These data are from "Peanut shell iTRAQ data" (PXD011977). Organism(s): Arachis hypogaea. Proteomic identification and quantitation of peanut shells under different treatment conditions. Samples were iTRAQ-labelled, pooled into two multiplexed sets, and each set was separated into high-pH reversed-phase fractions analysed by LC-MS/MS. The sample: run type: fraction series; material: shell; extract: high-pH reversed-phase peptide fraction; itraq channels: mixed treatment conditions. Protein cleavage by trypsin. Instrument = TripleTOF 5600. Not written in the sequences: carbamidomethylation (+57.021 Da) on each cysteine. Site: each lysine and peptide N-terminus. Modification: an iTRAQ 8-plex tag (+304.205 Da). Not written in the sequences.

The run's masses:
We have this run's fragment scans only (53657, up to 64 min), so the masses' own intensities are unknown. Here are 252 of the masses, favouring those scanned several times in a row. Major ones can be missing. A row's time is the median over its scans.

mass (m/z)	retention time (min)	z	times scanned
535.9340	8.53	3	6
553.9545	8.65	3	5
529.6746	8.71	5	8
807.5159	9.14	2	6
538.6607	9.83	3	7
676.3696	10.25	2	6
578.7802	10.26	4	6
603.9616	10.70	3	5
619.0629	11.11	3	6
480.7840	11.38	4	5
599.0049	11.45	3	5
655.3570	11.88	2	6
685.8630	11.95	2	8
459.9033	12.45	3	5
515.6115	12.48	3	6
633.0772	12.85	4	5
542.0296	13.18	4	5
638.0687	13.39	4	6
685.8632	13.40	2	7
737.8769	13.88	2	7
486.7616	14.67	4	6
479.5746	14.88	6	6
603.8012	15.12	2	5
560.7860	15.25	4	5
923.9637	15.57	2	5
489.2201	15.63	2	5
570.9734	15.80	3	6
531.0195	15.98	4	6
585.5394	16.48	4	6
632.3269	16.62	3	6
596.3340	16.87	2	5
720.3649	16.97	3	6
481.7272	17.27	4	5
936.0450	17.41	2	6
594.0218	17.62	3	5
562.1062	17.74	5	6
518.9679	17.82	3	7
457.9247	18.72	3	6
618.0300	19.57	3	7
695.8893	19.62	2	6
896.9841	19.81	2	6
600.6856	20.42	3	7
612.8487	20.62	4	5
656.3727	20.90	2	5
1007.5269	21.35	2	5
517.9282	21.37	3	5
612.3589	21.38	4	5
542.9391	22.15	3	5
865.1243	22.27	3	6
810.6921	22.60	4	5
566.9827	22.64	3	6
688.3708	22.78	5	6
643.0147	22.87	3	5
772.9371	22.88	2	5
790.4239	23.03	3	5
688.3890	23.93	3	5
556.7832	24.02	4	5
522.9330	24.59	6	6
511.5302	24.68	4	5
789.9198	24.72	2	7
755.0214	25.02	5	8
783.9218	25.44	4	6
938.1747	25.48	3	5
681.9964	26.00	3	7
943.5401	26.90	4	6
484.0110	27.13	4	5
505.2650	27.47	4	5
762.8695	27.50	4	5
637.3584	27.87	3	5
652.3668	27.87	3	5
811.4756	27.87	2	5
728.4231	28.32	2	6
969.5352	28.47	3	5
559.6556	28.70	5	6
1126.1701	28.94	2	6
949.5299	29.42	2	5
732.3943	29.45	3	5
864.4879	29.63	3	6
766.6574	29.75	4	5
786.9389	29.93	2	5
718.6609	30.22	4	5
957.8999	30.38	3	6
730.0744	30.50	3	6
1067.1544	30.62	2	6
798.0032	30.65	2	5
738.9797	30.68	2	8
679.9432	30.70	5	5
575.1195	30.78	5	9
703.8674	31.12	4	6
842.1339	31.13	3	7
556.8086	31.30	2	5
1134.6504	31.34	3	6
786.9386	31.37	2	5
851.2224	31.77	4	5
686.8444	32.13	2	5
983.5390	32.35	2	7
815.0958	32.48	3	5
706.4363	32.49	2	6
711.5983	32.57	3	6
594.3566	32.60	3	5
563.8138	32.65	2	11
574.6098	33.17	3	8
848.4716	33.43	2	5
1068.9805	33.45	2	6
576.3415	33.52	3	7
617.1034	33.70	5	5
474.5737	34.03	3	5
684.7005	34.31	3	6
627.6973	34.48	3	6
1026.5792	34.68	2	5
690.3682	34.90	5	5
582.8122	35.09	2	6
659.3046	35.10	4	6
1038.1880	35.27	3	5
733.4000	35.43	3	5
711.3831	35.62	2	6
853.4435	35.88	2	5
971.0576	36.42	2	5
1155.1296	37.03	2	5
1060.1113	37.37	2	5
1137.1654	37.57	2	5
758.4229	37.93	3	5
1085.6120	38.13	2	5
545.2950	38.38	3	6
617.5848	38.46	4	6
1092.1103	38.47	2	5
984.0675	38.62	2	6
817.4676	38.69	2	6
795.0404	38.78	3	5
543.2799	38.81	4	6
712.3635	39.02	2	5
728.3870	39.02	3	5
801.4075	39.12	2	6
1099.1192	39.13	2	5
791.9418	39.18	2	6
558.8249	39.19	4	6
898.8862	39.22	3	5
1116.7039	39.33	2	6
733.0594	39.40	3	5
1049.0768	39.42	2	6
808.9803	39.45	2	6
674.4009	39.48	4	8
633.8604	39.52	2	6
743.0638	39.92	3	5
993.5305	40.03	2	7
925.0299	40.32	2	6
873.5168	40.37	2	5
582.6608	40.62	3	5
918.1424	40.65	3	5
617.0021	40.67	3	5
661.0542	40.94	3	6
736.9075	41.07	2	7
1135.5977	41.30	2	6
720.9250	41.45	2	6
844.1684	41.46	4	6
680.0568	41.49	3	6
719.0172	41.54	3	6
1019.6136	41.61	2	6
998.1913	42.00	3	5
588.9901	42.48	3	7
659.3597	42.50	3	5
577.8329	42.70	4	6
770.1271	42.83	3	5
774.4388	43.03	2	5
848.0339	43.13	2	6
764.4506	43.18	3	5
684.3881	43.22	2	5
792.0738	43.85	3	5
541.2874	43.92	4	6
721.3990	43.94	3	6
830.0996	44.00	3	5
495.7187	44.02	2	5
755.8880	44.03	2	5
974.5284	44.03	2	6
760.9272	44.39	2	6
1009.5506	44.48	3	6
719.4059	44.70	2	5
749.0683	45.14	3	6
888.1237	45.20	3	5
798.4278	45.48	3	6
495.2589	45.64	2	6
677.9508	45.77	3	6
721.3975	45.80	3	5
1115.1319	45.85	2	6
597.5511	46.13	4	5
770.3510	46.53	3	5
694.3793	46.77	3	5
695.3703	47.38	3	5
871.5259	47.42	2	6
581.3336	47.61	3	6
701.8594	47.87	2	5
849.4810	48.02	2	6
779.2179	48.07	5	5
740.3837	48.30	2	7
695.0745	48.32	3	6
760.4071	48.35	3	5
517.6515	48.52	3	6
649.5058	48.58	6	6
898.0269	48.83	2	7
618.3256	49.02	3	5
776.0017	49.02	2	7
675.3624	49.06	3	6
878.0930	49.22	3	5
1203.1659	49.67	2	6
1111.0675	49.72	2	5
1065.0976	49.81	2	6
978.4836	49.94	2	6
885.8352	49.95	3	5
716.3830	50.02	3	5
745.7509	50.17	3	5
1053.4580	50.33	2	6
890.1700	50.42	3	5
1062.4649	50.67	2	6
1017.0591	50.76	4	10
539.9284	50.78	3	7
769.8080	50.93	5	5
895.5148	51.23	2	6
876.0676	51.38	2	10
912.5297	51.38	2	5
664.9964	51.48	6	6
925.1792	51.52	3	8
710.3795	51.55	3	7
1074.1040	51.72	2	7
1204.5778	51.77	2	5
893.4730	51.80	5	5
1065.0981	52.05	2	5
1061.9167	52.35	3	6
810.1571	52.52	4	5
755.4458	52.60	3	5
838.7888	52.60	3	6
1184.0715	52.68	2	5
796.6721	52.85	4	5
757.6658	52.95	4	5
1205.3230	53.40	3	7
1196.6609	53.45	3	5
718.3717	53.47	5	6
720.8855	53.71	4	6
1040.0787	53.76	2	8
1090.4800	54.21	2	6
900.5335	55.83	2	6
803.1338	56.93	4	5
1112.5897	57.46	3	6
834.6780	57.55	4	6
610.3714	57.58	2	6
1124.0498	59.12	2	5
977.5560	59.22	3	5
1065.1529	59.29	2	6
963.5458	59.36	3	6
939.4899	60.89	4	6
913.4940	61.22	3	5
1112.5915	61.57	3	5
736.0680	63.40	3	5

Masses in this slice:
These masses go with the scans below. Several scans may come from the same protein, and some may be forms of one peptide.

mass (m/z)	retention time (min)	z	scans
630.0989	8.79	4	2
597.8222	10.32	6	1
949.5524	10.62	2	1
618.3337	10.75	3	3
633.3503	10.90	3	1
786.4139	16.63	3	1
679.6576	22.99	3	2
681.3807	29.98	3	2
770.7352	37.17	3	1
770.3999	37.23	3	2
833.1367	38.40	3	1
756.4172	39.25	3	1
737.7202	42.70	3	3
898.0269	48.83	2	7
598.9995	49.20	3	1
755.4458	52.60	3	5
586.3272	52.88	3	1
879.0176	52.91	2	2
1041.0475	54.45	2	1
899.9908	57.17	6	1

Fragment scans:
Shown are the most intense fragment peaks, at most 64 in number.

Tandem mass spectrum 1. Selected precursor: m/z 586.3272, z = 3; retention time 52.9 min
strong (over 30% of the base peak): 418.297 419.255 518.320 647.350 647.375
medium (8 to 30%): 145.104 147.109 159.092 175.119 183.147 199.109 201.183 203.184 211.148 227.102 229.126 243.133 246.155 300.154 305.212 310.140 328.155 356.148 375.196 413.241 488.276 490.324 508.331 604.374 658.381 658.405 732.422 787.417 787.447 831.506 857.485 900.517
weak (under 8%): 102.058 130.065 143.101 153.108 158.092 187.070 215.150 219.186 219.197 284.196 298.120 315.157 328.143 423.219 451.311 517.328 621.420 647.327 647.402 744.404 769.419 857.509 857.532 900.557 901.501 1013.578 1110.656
Best hit: NVEPLLEGLLEAR (near certain)
Peak assignments: 158.092 [y1-17] | 175.119 [y1] | 229.126 [y2-17] | 246.155 [y2] | 284.196 [int. GLL] | 300.154 [int. LEG] | 305.212 [whole tag] | 375.196 [y3] | 413.241 [int. LLEG] | 419.255 [b1] | 488.276 [y4] | 490.324 [a2] | 518.320 [b2] | 647.375 [b3] | 658.381 [y6] | 769.419 [y7-18] | 787.417 [y7] | 857.509 [b5] | 900.517 [y8] | 1110.656 [y10]

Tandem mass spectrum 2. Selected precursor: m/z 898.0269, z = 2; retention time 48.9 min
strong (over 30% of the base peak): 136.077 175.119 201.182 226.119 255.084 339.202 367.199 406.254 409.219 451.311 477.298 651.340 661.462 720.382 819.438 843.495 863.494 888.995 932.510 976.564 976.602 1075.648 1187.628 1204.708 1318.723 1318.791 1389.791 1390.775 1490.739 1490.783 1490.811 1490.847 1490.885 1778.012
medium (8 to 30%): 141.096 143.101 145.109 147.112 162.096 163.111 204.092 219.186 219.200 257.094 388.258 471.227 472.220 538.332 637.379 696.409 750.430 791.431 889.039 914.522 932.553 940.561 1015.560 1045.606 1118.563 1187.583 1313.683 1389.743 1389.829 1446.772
Best hit: TANEVIIVIEAYR (near certain)
Peak assignments: 136.077 [Imm-Y] | 175.119 [y1] | 367.199 [y6-17(2+)] | 406.254 [b1] | 409.219 [y3] | 477.298 [b2] | 538.332 [y9(2+)] | 651.340 [y5] | 720.382 [b4] | 819.438 [b5] | 863.494 [y7] | 888.995 [precursor-18(2+)] | 914.522 [b6-18] | 932.553 [b6] | 976.564 [y8] | 1045.606 [b7] | 1075.648 [y9] | 1204.708 [y10] | 1318.723 [y11] | 1389.791 [y12]

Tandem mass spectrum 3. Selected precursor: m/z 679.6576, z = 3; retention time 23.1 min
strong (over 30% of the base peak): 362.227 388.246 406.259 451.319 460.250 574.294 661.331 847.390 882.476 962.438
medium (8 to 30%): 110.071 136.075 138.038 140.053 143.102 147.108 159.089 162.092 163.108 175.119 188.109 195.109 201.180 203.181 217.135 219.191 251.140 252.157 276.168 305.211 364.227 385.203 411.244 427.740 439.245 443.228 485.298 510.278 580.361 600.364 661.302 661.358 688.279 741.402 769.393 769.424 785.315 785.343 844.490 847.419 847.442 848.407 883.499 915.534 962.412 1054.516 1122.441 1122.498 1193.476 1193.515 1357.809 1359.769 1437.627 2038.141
Best hit: TPPPFACDWSNPSTR (near certain)
Peak assignments: 159.089 [Imm-W] | 175.119 [y1] | 276.168 [y2] | 305.211 [whole tag] | 406.259 [b1] | 443.228 [y4-17] | 460.250 [y4] | 485.298 [b2-18] | 574.294 [y5] | 600.364 [b3] | 661.331 [y6] | 688.279 [int. PPFACD] | 844.490 [b5] | 847.419 [y7] | 915.534 [b6] | 962.438 [y8] | 1193.515 [y10] | 1437.627 [y12]

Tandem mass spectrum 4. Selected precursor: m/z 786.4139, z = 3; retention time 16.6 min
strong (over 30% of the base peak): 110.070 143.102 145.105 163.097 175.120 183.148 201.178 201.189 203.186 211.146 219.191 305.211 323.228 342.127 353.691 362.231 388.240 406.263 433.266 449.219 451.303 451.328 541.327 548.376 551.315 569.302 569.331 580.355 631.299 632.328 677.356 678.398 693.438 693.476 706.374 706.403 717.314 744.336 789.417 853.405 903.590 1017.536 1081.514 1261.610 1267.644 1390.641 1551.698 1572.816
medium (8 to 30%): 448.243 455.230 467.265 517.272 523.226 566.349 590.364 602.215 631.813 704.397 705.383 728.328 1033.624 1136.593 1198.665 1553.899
Best hit: TYHM[Oxidation]IDEDEPILEK (near certain)
Peak assignments: 110.070 [Imm-H] | 305.211 [whole tag] | 342.127 [int. DEP] | 353.691 [b3(2+)] | 406.263 [b1] | 541.327 [a2] | 551.315 [b2-18] | 569.331 [b2] | 580.355 [y2] | 678.398 [a3] | 693.438 [y3] | 706.374 [b3] | 789.417 [b4-64] | 853.405 [b4] | 903.590 [y5] | 1081.514 [b6] | 1551.698 [b10]

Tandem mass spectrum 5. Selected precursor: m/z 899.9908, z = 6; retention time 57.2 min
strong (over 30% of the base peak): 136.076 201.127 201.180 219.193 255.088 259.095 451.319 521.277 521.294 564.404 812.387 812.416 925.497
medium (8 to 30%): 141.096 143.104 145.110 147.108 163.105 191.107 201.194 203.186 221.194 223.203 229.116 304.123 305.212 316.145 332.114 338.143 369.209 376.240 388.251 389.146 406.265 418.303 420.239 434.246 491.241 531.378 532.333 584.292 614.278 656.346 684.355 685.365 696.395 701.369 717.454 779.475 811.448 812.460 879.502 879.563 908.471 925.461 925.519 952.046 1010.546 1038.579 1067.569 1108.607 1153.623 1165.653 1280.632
Best hit: TDYQLIDISEDGFVSLLTENGNTKDDLRLPTDDSLLSQIK (very likely)
Peak assignments: 136.076 [Imm-Y] | 305.212 [whole tag] | 332.114 [int. SED] | 406.265 [b1] | 451.319 [y1] | 521.294 [b2] | 564.404 [y2] | 656.346 [a3] | 684.355 [b3] | 812.416 [b4] | 908.471 [b5-17] | 925.497 [b5] | 952.046 [y14(2+)] | 1038.579 [b6] | 1153.623 [b7] | 1165.653 [y26(3+)]

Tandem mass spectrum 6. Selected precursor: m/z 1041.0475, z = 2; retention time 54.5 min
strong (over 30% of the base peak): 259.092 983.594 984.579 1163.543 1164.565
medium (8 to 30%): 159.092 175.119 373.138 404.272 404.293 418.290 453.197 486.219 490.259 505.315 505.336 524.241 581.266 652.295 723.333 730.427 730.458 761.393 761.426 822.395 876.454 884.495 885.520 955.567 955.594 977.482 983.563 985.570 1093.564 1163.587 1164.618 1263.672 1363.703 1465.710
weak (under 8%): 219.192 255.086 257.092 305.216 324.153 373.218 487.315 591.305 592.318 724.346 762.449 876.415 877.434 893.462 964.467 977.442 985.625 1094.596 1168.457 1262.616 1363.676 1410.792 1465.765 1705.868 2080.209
Best hit: not identified

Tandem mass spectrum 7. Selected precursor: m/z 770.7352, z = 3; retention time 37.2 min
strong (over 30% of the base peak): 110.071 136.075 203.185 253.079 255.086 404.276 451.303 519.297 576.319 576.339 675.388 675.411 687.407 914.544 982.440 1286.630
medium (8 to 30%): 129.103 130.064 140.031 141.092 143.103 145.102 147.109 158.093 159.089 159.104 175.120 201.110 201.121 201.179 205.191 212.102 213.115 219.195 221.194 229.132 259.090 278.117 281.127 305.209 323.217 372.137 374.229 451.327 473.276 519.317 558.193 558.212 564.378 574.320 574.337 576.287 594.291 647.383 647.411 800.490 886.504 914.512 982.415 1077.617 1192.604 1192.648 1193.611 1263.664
Best hit: VN[Deamidated]GVPNCADYNLLTNIAR selected as M+1 (very likely)
Peak assignments: 136.075 [Imm-Y] | 158.093 [y1-17] | 175.120 [y1] | 229.132 [y2-17] | 372.137 [int. PNC] | 404.276 [b1] | 473.276 [y4] | 519.317 [b2] | 574.337 [y5] | 576.339 [b3] | 675.388 [b4] | 687.407 [y6] | 800.490 [y7] | 886.504 [b6] | 914.544 [y8] | 1077.617 [y9] | 1192.648 [y10] | 1263.664 [y11]

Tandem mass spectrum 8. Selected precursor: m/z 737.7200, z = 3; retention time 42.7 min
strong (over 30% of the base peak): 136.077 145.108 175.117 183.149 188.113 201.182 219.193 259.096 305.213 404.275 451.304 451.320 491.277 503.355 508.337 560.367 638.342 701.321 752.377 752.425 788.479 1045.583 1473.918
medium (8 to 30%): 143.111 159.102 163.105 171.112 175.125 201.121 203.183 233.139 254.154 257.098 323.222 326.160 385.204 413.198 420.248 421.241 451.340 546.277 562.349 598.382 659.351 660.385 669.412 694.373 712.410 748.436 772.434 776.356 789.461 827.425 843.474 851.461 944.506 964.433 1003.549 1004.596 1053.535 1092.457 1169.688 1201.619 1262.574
Best hit: DAFNVSDLTTALIQENR (near certain)
Peak assignments: 175.117 [y1] | 305.213 [whole tag] | 420.248 [b1] | 491.277 [b2] | 638.342 [b3] | 659.351 [y5] | 752.377 [b4] | 772.434 [y6] | 843.474 [y7] | 851.461 [b5] | 944.506 [y8] | 1045.583 [y9] | 1053.535 [b7]

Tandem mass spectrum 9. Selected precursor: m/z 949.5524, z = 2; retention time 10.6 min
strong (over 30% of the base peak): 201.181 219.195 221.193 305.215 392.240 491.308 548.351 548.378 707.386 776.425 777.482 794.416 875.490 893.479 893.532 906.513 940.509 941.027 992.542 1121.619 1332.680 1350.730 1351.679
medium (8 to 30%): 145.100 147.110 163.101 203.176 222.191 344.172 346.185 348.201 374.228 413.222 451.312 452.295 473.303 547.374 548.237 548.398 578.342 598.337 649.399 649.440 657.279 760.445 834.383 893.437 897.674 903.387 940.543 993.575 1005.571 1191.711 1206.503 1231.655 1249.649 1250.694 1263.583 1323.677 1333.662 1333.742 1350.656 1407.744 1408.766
Best hit: SVSESVVEQTPK (near certain)
Peak assignments: 392.240 [b1] | 451.312 [y1] | 473.303 [b2-18] | 491.308 [b2] | 548.378 [y2] | 578.342 [b3] | 707.386 [b4] | 760.445 [y4-17] | 776.425 [b5-18] | 777.482 [y4] | 794.416 [b5] | 875.490 [b6-18] | 893.479 [b6] | 906.513 [y5] | 940.543 [precursor-18(2+)] | 941.027 [precursor-17(2+)] | 992.542 [b7] | 1005.571 [y6] | 1121.619 [b8] | 1191.711 [y8] | 1231.655 [b9-18] | 1249.649 [b9] | 1332.680 [b10-18] | 1333.662 [b10-17] | 1350.730 [b10] | 1407.744 [y10]

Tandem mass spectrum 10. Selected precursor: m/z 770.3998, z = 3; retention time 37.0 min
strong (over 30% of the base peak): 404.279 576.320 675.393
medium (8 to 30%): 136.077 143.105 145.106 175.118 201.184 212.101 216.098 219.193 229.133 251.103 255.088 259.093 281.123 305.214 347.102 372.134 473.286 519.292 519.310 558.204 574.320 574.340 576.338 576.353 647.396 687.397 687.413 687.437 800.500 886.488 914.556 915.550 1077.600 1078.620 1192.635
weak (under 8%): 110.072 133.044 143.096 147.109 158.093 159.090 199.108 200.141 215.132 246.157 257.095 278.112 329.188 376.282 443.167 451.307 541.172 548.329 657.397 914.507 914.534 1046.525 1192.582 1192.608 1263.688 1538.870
Best hit: VN[Deamidated]GVPNCADYNLLTNIAR (near certain)
Peak assignments: 133.044 [Imm-C(cam)] | 136.077 [Imm-Y] | 158.093 [y1-17] | 175.118 [y1] | 216.098 [int. TN] | 229.133 [y2-17] | 246.157 [y2] | 278.112 [int. YN] | 305.214 [whole tag] | 347.102 [int. CAD] | 372.134 [int. PNC] | 376.282 [a1] | 404.279 [b1] | 473.286 [y4] | 519.310 [b2] | 548.329 [a3] | 574.340 [y5] | 576.338 [b3] | 657.397 [b4-18] | 675.393 [b4] | 687.413 [y6] | 800.500 [y7] | 886.488 [b6] | 914.534 [y8] | 1046.525 [b7] | 1077.600 [y9] | 1192.635 [y10] | 1263.688 [y11]

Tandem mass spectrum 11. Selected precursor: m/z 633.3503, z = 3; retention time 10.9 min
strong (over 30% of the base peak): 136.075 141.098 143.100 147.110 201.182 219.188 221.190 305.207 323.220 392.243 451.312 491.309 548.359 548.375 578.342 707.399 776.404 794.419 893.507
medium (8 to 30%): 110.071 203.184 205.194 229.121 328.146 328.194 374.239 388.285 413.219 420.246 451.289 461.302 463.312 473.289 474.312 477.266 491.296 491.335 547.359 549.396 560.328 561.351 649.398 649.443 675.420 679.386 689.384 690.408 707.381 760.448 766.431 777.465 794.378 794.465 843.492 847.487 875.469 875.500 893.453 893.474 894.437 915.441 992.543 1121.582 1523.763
Same neutral mass as scan 9, in a different charge state and at about the same time. Shared peaks include scan 9's b3, b4, b5, b6, b7, y1, y2 and y4.
Best hit: SVSESVVEQTPK (near certain)
Peak assignments: 392.243 [b1] | 451.312 [y1] | 463.312 [a2] | 473.289 [b2-18] | 491.309 [b2] | 548.375 [y2] | 560.328 [b3-18] | 578.342 [b3] | 679.386 [a4] | 689.384 [b4-18] | 707.381 [b4] | 760.448 [y4-17] | 776.404 [b5-18] | 777.465 [y4] | 794.419 [b5] | 875.469 [b6-18] | 893.474 [b6] | 992.543 [b7] | 1121.582 [b8]

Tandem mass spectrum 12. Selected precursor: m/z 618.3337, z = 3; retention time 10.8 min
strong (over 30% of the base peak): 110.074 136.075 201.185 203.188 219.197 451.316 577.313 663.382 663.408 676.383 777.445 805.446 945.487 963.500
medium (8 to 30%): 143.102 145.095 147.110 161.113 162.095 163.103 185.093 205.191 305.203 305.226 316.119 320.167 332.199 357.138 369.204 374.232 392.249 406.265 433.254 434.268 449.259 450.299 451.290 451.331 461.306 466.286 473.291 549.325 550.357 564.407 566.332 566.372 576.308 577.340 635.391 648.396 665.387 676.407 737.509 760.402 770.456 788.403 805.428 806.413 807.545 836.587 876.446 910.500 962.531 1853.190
Best hit: SGQVEASLNPDK (near certain)
Peak assignments: 332.199 [y3(2+)] | 392.249 [b1] | 449.259 [b2] | 451.316 [y1] | 549.325 [a3] | 566.332 [y2] | 577.313 [b3] | 648.396 [a4] | 663.408 [y3] | 676.383 [b4] | 760.402 [y4-17] | 777.445 [y4] | 788.403 [b5-17] | 805.428 [b5] | 945.487 [b7-18] | 963.500 [b7]

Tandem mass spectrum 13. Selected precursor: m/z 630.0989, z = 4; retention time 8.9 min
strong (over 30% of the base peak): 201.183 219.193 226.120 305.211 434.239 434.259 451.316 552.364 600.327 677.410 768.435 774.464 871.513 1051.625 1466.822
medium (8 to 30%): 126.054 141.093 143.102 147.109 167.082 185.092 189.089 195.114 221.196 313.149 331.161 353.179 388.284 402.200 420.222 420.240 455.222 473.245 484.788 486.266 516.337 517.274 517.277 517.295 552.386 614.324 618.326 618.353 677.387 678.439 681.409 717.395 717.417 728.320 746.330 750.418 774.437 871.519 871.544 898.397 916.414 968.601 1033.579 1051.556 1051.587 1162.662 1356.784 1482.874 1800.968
Best hit: EPSVSETKPSVSETK (near certain)
Peak assignments: 305.211 [whole tag] | 434.259 [b1] | 451.316 [y1] | 517.295 [y7-18(2+)] | 552.364 [y2] | 600.327 [b3-18] | 681.409 [y3] | 750.418 [y4-18] | 768.435 [y4] | 1033.579 [y7-18] | 1051.587 [y7] | 1466.822 [b8]

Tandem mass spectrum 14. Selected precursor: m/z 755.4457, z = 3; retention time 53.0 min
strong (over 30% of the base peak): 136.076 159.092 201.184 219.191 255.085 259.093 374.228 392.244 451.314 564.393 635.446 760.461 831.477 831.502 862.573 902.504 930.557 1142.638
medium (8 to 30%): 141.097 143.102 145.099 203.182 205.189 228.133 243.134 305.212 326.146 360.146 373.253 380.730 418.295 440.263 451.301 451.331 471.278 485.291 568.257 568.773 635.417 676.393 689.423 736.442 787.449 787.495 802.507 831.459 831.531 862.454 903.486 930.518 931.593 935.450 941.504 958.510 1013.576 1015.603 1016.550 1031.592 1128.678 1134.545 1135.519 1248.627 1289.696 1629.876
Best hit: SPLSAAVTEELNLALK (near certain)
Peak assignments: 305.212 [whole tag] | 392.244 [b1] | 451.314 [y1] | 471.278 [b2-18] | 564.393 [y2] | 635.446 [y3] | 689.423 [b4] | 760.461 [b5] | 831.477 [b6] | 862.573 [y5] | 930.557 [b7] | 1013.576 [b8-18] | 1031.592 [b8] | 1142.638 [b9-18] | 1289.696 [b10] | 1629.876 [b13]

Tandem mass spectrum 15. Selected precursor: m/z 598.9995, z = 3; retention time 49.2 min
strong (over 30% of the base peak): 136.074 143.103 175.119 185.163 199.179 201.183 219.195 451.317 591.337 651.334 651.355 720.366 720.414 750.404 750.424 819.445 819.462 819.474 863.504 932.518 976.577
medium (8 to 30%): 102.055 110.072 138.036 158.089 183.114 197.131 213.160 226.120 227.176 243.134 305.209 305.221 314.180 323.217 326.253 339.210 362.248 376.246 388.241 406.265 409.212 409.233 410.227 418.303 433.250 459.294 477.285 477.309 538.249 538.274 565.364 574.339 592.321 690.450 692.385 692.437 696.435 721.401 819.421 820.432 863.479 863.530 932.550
The same neutral mass as scan 2, in a different charge state and at about the same time. The peaks in common include scan 2's b1, b5, b6, y1, y3, y5, y7 and y8.
Best hit: TANEVIIVIEAYR (near certain)
Peak assignments: 102.055 [Imm-E] | 136.074 [Imm-Y] | 175.119 [y1] | 406.265 [b1] | 409.212 [y3] | 459.294 [b2-18] | 591.337 [b3] | 651.355 [y5] | 750.424 [y6] | 819.445 [b5] | 863.504 [y7] | 932.550 [b6] | 976.577 [y8]

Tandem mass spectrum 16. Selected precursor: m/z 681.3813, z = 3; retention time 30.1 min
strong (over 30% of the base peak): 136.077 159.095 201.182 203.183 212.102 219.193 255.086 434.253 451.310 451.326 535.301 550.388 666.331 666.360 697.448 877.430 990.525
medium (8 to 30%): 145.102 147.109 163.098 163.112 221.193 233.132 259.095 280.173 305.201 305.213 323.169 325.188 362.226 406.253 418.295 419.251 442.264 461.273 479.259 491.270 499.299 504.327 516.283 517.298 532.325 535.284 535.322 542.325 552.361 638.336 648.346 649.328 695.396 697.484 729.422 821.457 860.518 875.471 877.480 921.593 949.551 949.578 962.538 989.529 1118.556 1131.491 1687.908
Best hit: ETMPNIQQVFVK (near certain)
Peak assignments: 305.213 [whole tag] | 325.188 [int. PNI] | 406.253 [a1] | 434.253 [b1] | 451.326 [y1] | 517.298 [b2-18] | 535.301 [b2] | 550.388 [y2] | 638.336 [a3] | 666.331 [b3] | 697.448 [y3] | 877.430 [b5] | 990.525 [b6]

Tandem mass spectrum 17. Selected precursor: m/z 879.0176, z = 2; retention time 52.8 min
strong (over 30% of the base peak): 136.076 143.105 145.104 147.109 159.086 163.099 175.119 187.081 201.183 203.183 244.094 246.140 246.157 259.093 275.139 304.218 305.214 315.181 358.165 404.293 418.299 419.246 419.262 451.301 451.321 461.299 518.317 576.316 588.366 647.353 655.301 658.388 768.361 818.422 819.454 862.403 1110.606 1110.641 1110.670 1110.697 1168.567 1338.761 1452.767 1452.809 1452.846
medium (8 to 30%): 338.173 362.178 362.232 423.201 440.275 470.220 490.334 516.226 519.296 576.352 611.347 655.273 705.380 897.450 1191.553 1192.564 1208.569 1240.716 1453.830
The same neutral mass as scan 1, in a different charge state and at about the same time. The peaks in common include scan 1's b1, b2, y1, y2, y6 and y10.
Best hit: NVEPLLEGLLEAR (near certain)
Peak assignments: 175.119 [y1] | 246.157 [y2] | 305.214 [whole tag] | 358.165 [y3-17] | 419.262 [b1] | 490.334 [a2] | 518.317 [b2] | 611.347 [y11-18(2+)] | 658.388 [y6] | 1110.641 [y10] | 1338.761 [y12]

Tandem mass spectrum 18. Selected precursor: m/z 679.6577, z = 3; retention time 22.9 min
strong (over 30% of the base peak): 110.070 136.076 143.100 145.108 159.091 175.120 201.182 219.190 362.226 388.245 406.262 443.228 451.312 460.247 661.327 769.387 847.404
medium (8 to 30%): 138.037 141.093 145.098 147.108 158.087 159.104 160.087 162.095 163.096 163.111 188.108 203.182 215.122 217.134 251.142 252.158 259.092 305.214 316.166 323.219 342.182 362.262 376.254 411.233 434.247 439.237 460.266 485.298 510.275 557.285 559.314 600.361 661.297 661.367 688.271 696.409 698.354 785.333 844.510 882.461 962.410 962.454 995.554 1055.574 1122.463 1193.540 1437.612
The same precursor as scan 3 and at about the same time. Recurring here: scan 3's b1, b3, y1, y4, y6, y7 and y12.
Best hit: TPPPFACDWSNPSTR (near certain)
Peak assignments: 159.091 [Imm-W] | 175.120 [y1] | 305.214 [whole tag] | 316.166 [int. PFA] | 342.182 [int. PPF] | 406.262 [b1] | 439.237 [int. PPPF] | 443.228 [y4-17] | 460.247 [y4] | 485.298 [b2-18] | 600.361 [b3] | 661.327 [y6] | 688.271 [int. PPFACD] | 847.404 [y7] | 1122.463 [y9] | 1437.612 [y12]

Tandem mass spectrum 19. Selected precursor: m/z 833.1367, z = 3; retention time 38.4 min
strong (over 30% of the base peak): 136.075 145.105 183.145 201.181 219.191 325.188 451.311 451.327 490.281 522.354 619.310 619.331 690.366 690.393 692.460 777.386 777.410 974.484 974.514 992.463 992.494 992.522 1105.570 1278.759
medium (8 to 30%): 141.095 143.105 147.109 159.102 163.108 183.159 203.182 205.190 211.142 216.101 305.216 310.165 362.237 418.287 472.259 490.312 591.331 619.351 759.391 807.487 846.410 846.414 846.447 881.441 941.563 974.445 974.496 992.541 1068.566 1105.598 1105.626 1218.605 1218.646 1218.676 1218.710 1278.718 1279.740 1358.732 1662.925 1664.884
Best hit: GQEASSQILPINFDGLAK selected as M+1 (very likely)
Peak assignments: 325.188 [int. PIN] | 362.237 [b1] | 451.311 [y1] | 522.354 [y2] | 591.331 [a3] | 619.331 [b3] | 690.366 [b4] | 692.460 [y4] | 759.391 [b5-18] | 777.410 [b5] | 807.487 [y5] | 846.414 [b6-18] | 974.484 [b7-18] | 992.494 [b7] | 1105.570 [b8] | 1218.676 [b9] | 1278.718 [y9]

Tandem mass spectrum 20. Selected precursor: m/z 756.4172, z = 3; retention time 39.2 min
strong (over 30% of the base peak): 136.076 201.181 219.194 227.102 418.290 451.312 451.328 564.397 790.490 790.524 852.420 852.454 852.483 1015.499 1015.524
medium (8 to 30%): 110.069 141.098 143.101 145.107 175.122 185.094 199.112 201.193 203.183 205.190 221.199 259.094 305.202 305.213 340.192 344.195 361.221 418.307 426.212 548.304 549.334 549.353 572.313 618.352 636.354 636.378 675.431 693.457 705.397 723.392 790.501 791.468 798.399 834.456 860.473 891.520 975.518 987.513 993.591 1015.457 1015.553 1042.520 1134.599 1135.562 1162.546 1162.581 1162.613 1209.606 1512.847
Best hit: IMSSEYFITTPEIK (near certain)
Peak assignments: 136.076 [Imm-Y] | 305.213 [whole tag] | 418.290 [b1] | 451.312 [y1] | 549.334 [b2] | 564.397 [y2] | 618.352 [b3-18] | 636.378 [b3] | 675.431 [y3-18] | 693.457 [y3] | 705.397 [b4-18] | 723.392 [b4] | 790.501 [y4] | 852.454 [b5] | 987.513 [a6] | 1015.499 [b6] | 1162.581 [b7]

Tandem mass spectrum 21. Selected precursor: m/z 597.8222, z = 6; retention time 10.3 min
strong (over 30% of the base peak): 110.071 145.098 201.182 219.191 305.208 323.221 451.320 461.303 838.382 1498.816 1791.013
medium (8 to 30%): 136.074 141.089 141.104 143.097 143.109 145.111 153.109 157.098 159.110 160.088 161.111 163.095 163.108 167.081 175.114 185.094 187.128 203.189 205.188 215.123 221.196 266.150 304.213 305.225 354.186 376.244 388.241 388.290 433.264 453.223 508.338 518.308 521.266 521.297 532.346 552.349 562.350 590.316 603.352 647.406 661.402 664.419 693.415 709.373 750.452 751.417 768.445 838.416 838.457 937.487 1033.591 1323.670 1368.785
Best hit: TDSTEVKEPSVSETKPSVSETK (very likely)
Peak assignments: 451.320 [y1] | 521.297 [b2] | 590.316 [b3-18] | 709.373 [b4] | 751.417 [y4-17] | 768.445 [y4] | 838.416 [b5] | 937.487 [b6] | 1033.591 [y7-18] | 1498.816 [b8]

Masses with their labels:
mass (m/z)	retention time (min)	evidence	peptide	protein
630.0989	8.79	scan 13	EPSVSETKPSVSETK	Uncharacterized protein (A0A444ZVR5)
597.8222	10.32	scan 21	TDSTEVKEPSVSETKPSVSETK	Uncharacterized protein (A0A444ZVR5)
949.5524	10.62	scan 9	SVSESVVEQTPK	Uncharacterized protein (A0A444ZVR5)
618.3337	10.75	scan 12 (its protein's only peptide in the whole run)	SGQVEASLNPDK	Dihydroorotate dehydrogenase (quinone), mitochondrial (A0A444XUE9) (rests on one peptide)
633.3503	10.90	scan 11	SVSESVVEQTPK	Uncharacterized protein (A0A444ZVR5)
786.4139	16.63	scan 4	TYHM[Oxidation]IDEDEPILEK	Nucleosome assembly protein (A0A445EPA3)
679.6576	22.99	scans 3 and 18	TPPPFACDWSNPSTR	Fibronectin type III-like domain-containing protein (A0A445C9U1)
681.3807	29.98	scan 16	ETMPNIQQVFVK	glutamate synthase (ferredoxin) (A0A445CLY7)
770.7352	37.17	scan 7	VN[Deamidated]GVPNCADYNLLTNIAR selected as M+1	Fibronectin type III-like domain-containing protein (A0A445C9U1)
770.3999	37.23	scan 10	VN[Deamidated]GVPNCADYNLLTNIAR	Fibronectin type III-like domain-containing protein (A0A445C9U1)
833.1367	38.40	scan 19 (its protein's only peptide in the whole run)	GQEASSQILPINFDGLAK selected as M+1	Pyruvate kinase (A0A445CQU6) (rests on one peptide)
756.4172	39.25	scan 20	IMSSEYFITTPEIK	Glycine-rich protein (A0A444Z604)
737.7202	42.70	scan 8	DAFNVSDLTTALIQENR	Nucleosome assembly protein (A0A445EPA3)
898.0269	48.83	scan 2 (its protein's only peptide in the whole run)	TANEVIIVIEAYR	Stem-specific protein (A0A444XX06) (rests on one peptide)
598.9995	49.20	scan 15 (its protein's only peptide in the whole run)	TANEVIIVIEAYR	Stem-specific protein (A0A444XX06) (rests on one peptide)
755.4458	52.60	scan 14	SPLSAAVTEELNLALK	Glycine-rich protein (A0A444Z604)
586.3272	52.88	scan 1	NVEPLLEGLLEAR	Uncharacterized protein (A0A444ZVR5)
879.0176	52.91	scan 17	NVEPLLEGLLEAR	Uncharacterized protein (A0A444ZVR5)
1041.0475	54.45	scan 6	not assigned	-
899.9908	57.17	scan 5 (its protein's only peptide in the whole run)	TDYQLIDISEDGFVSLLTENGNTKDDLRLPTDDSLLSQIK	Eukaryotic translation initiation factor 5A (A0A445AZP6) (rests on one peptide)

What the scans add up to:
- Scans 1, 9, 11, 13, 17 and 21: 4 peptides of Uncharacterized protein (Ahy_B03g062802, A0A444ZVR5). These scans cover residues 279-300, 402-413 and 840-852 of its 1479 residues.
- Scans 3, 7, 10 and 18: 2 peptides of Fibronectin type III-like domain-containing protein (Ahy_A07g033557, A0A445C9U1). These scans cover residues 29-43 and 271-288 of its 782 residues.
- Scans 4 and 8: 2 peptides of Nucleosome assembly protein (Ahy_A01g001634, A0A445EPA3). These scans cover residues 6-22 and 186-199 of its 357 residues.
- Scans 14 and 20: 2 peptides of Glycine-rich protein (Ahy_B05g077971, A0A444Z604). These scans cover residues 83-98 and 251-264 of its 464 residues.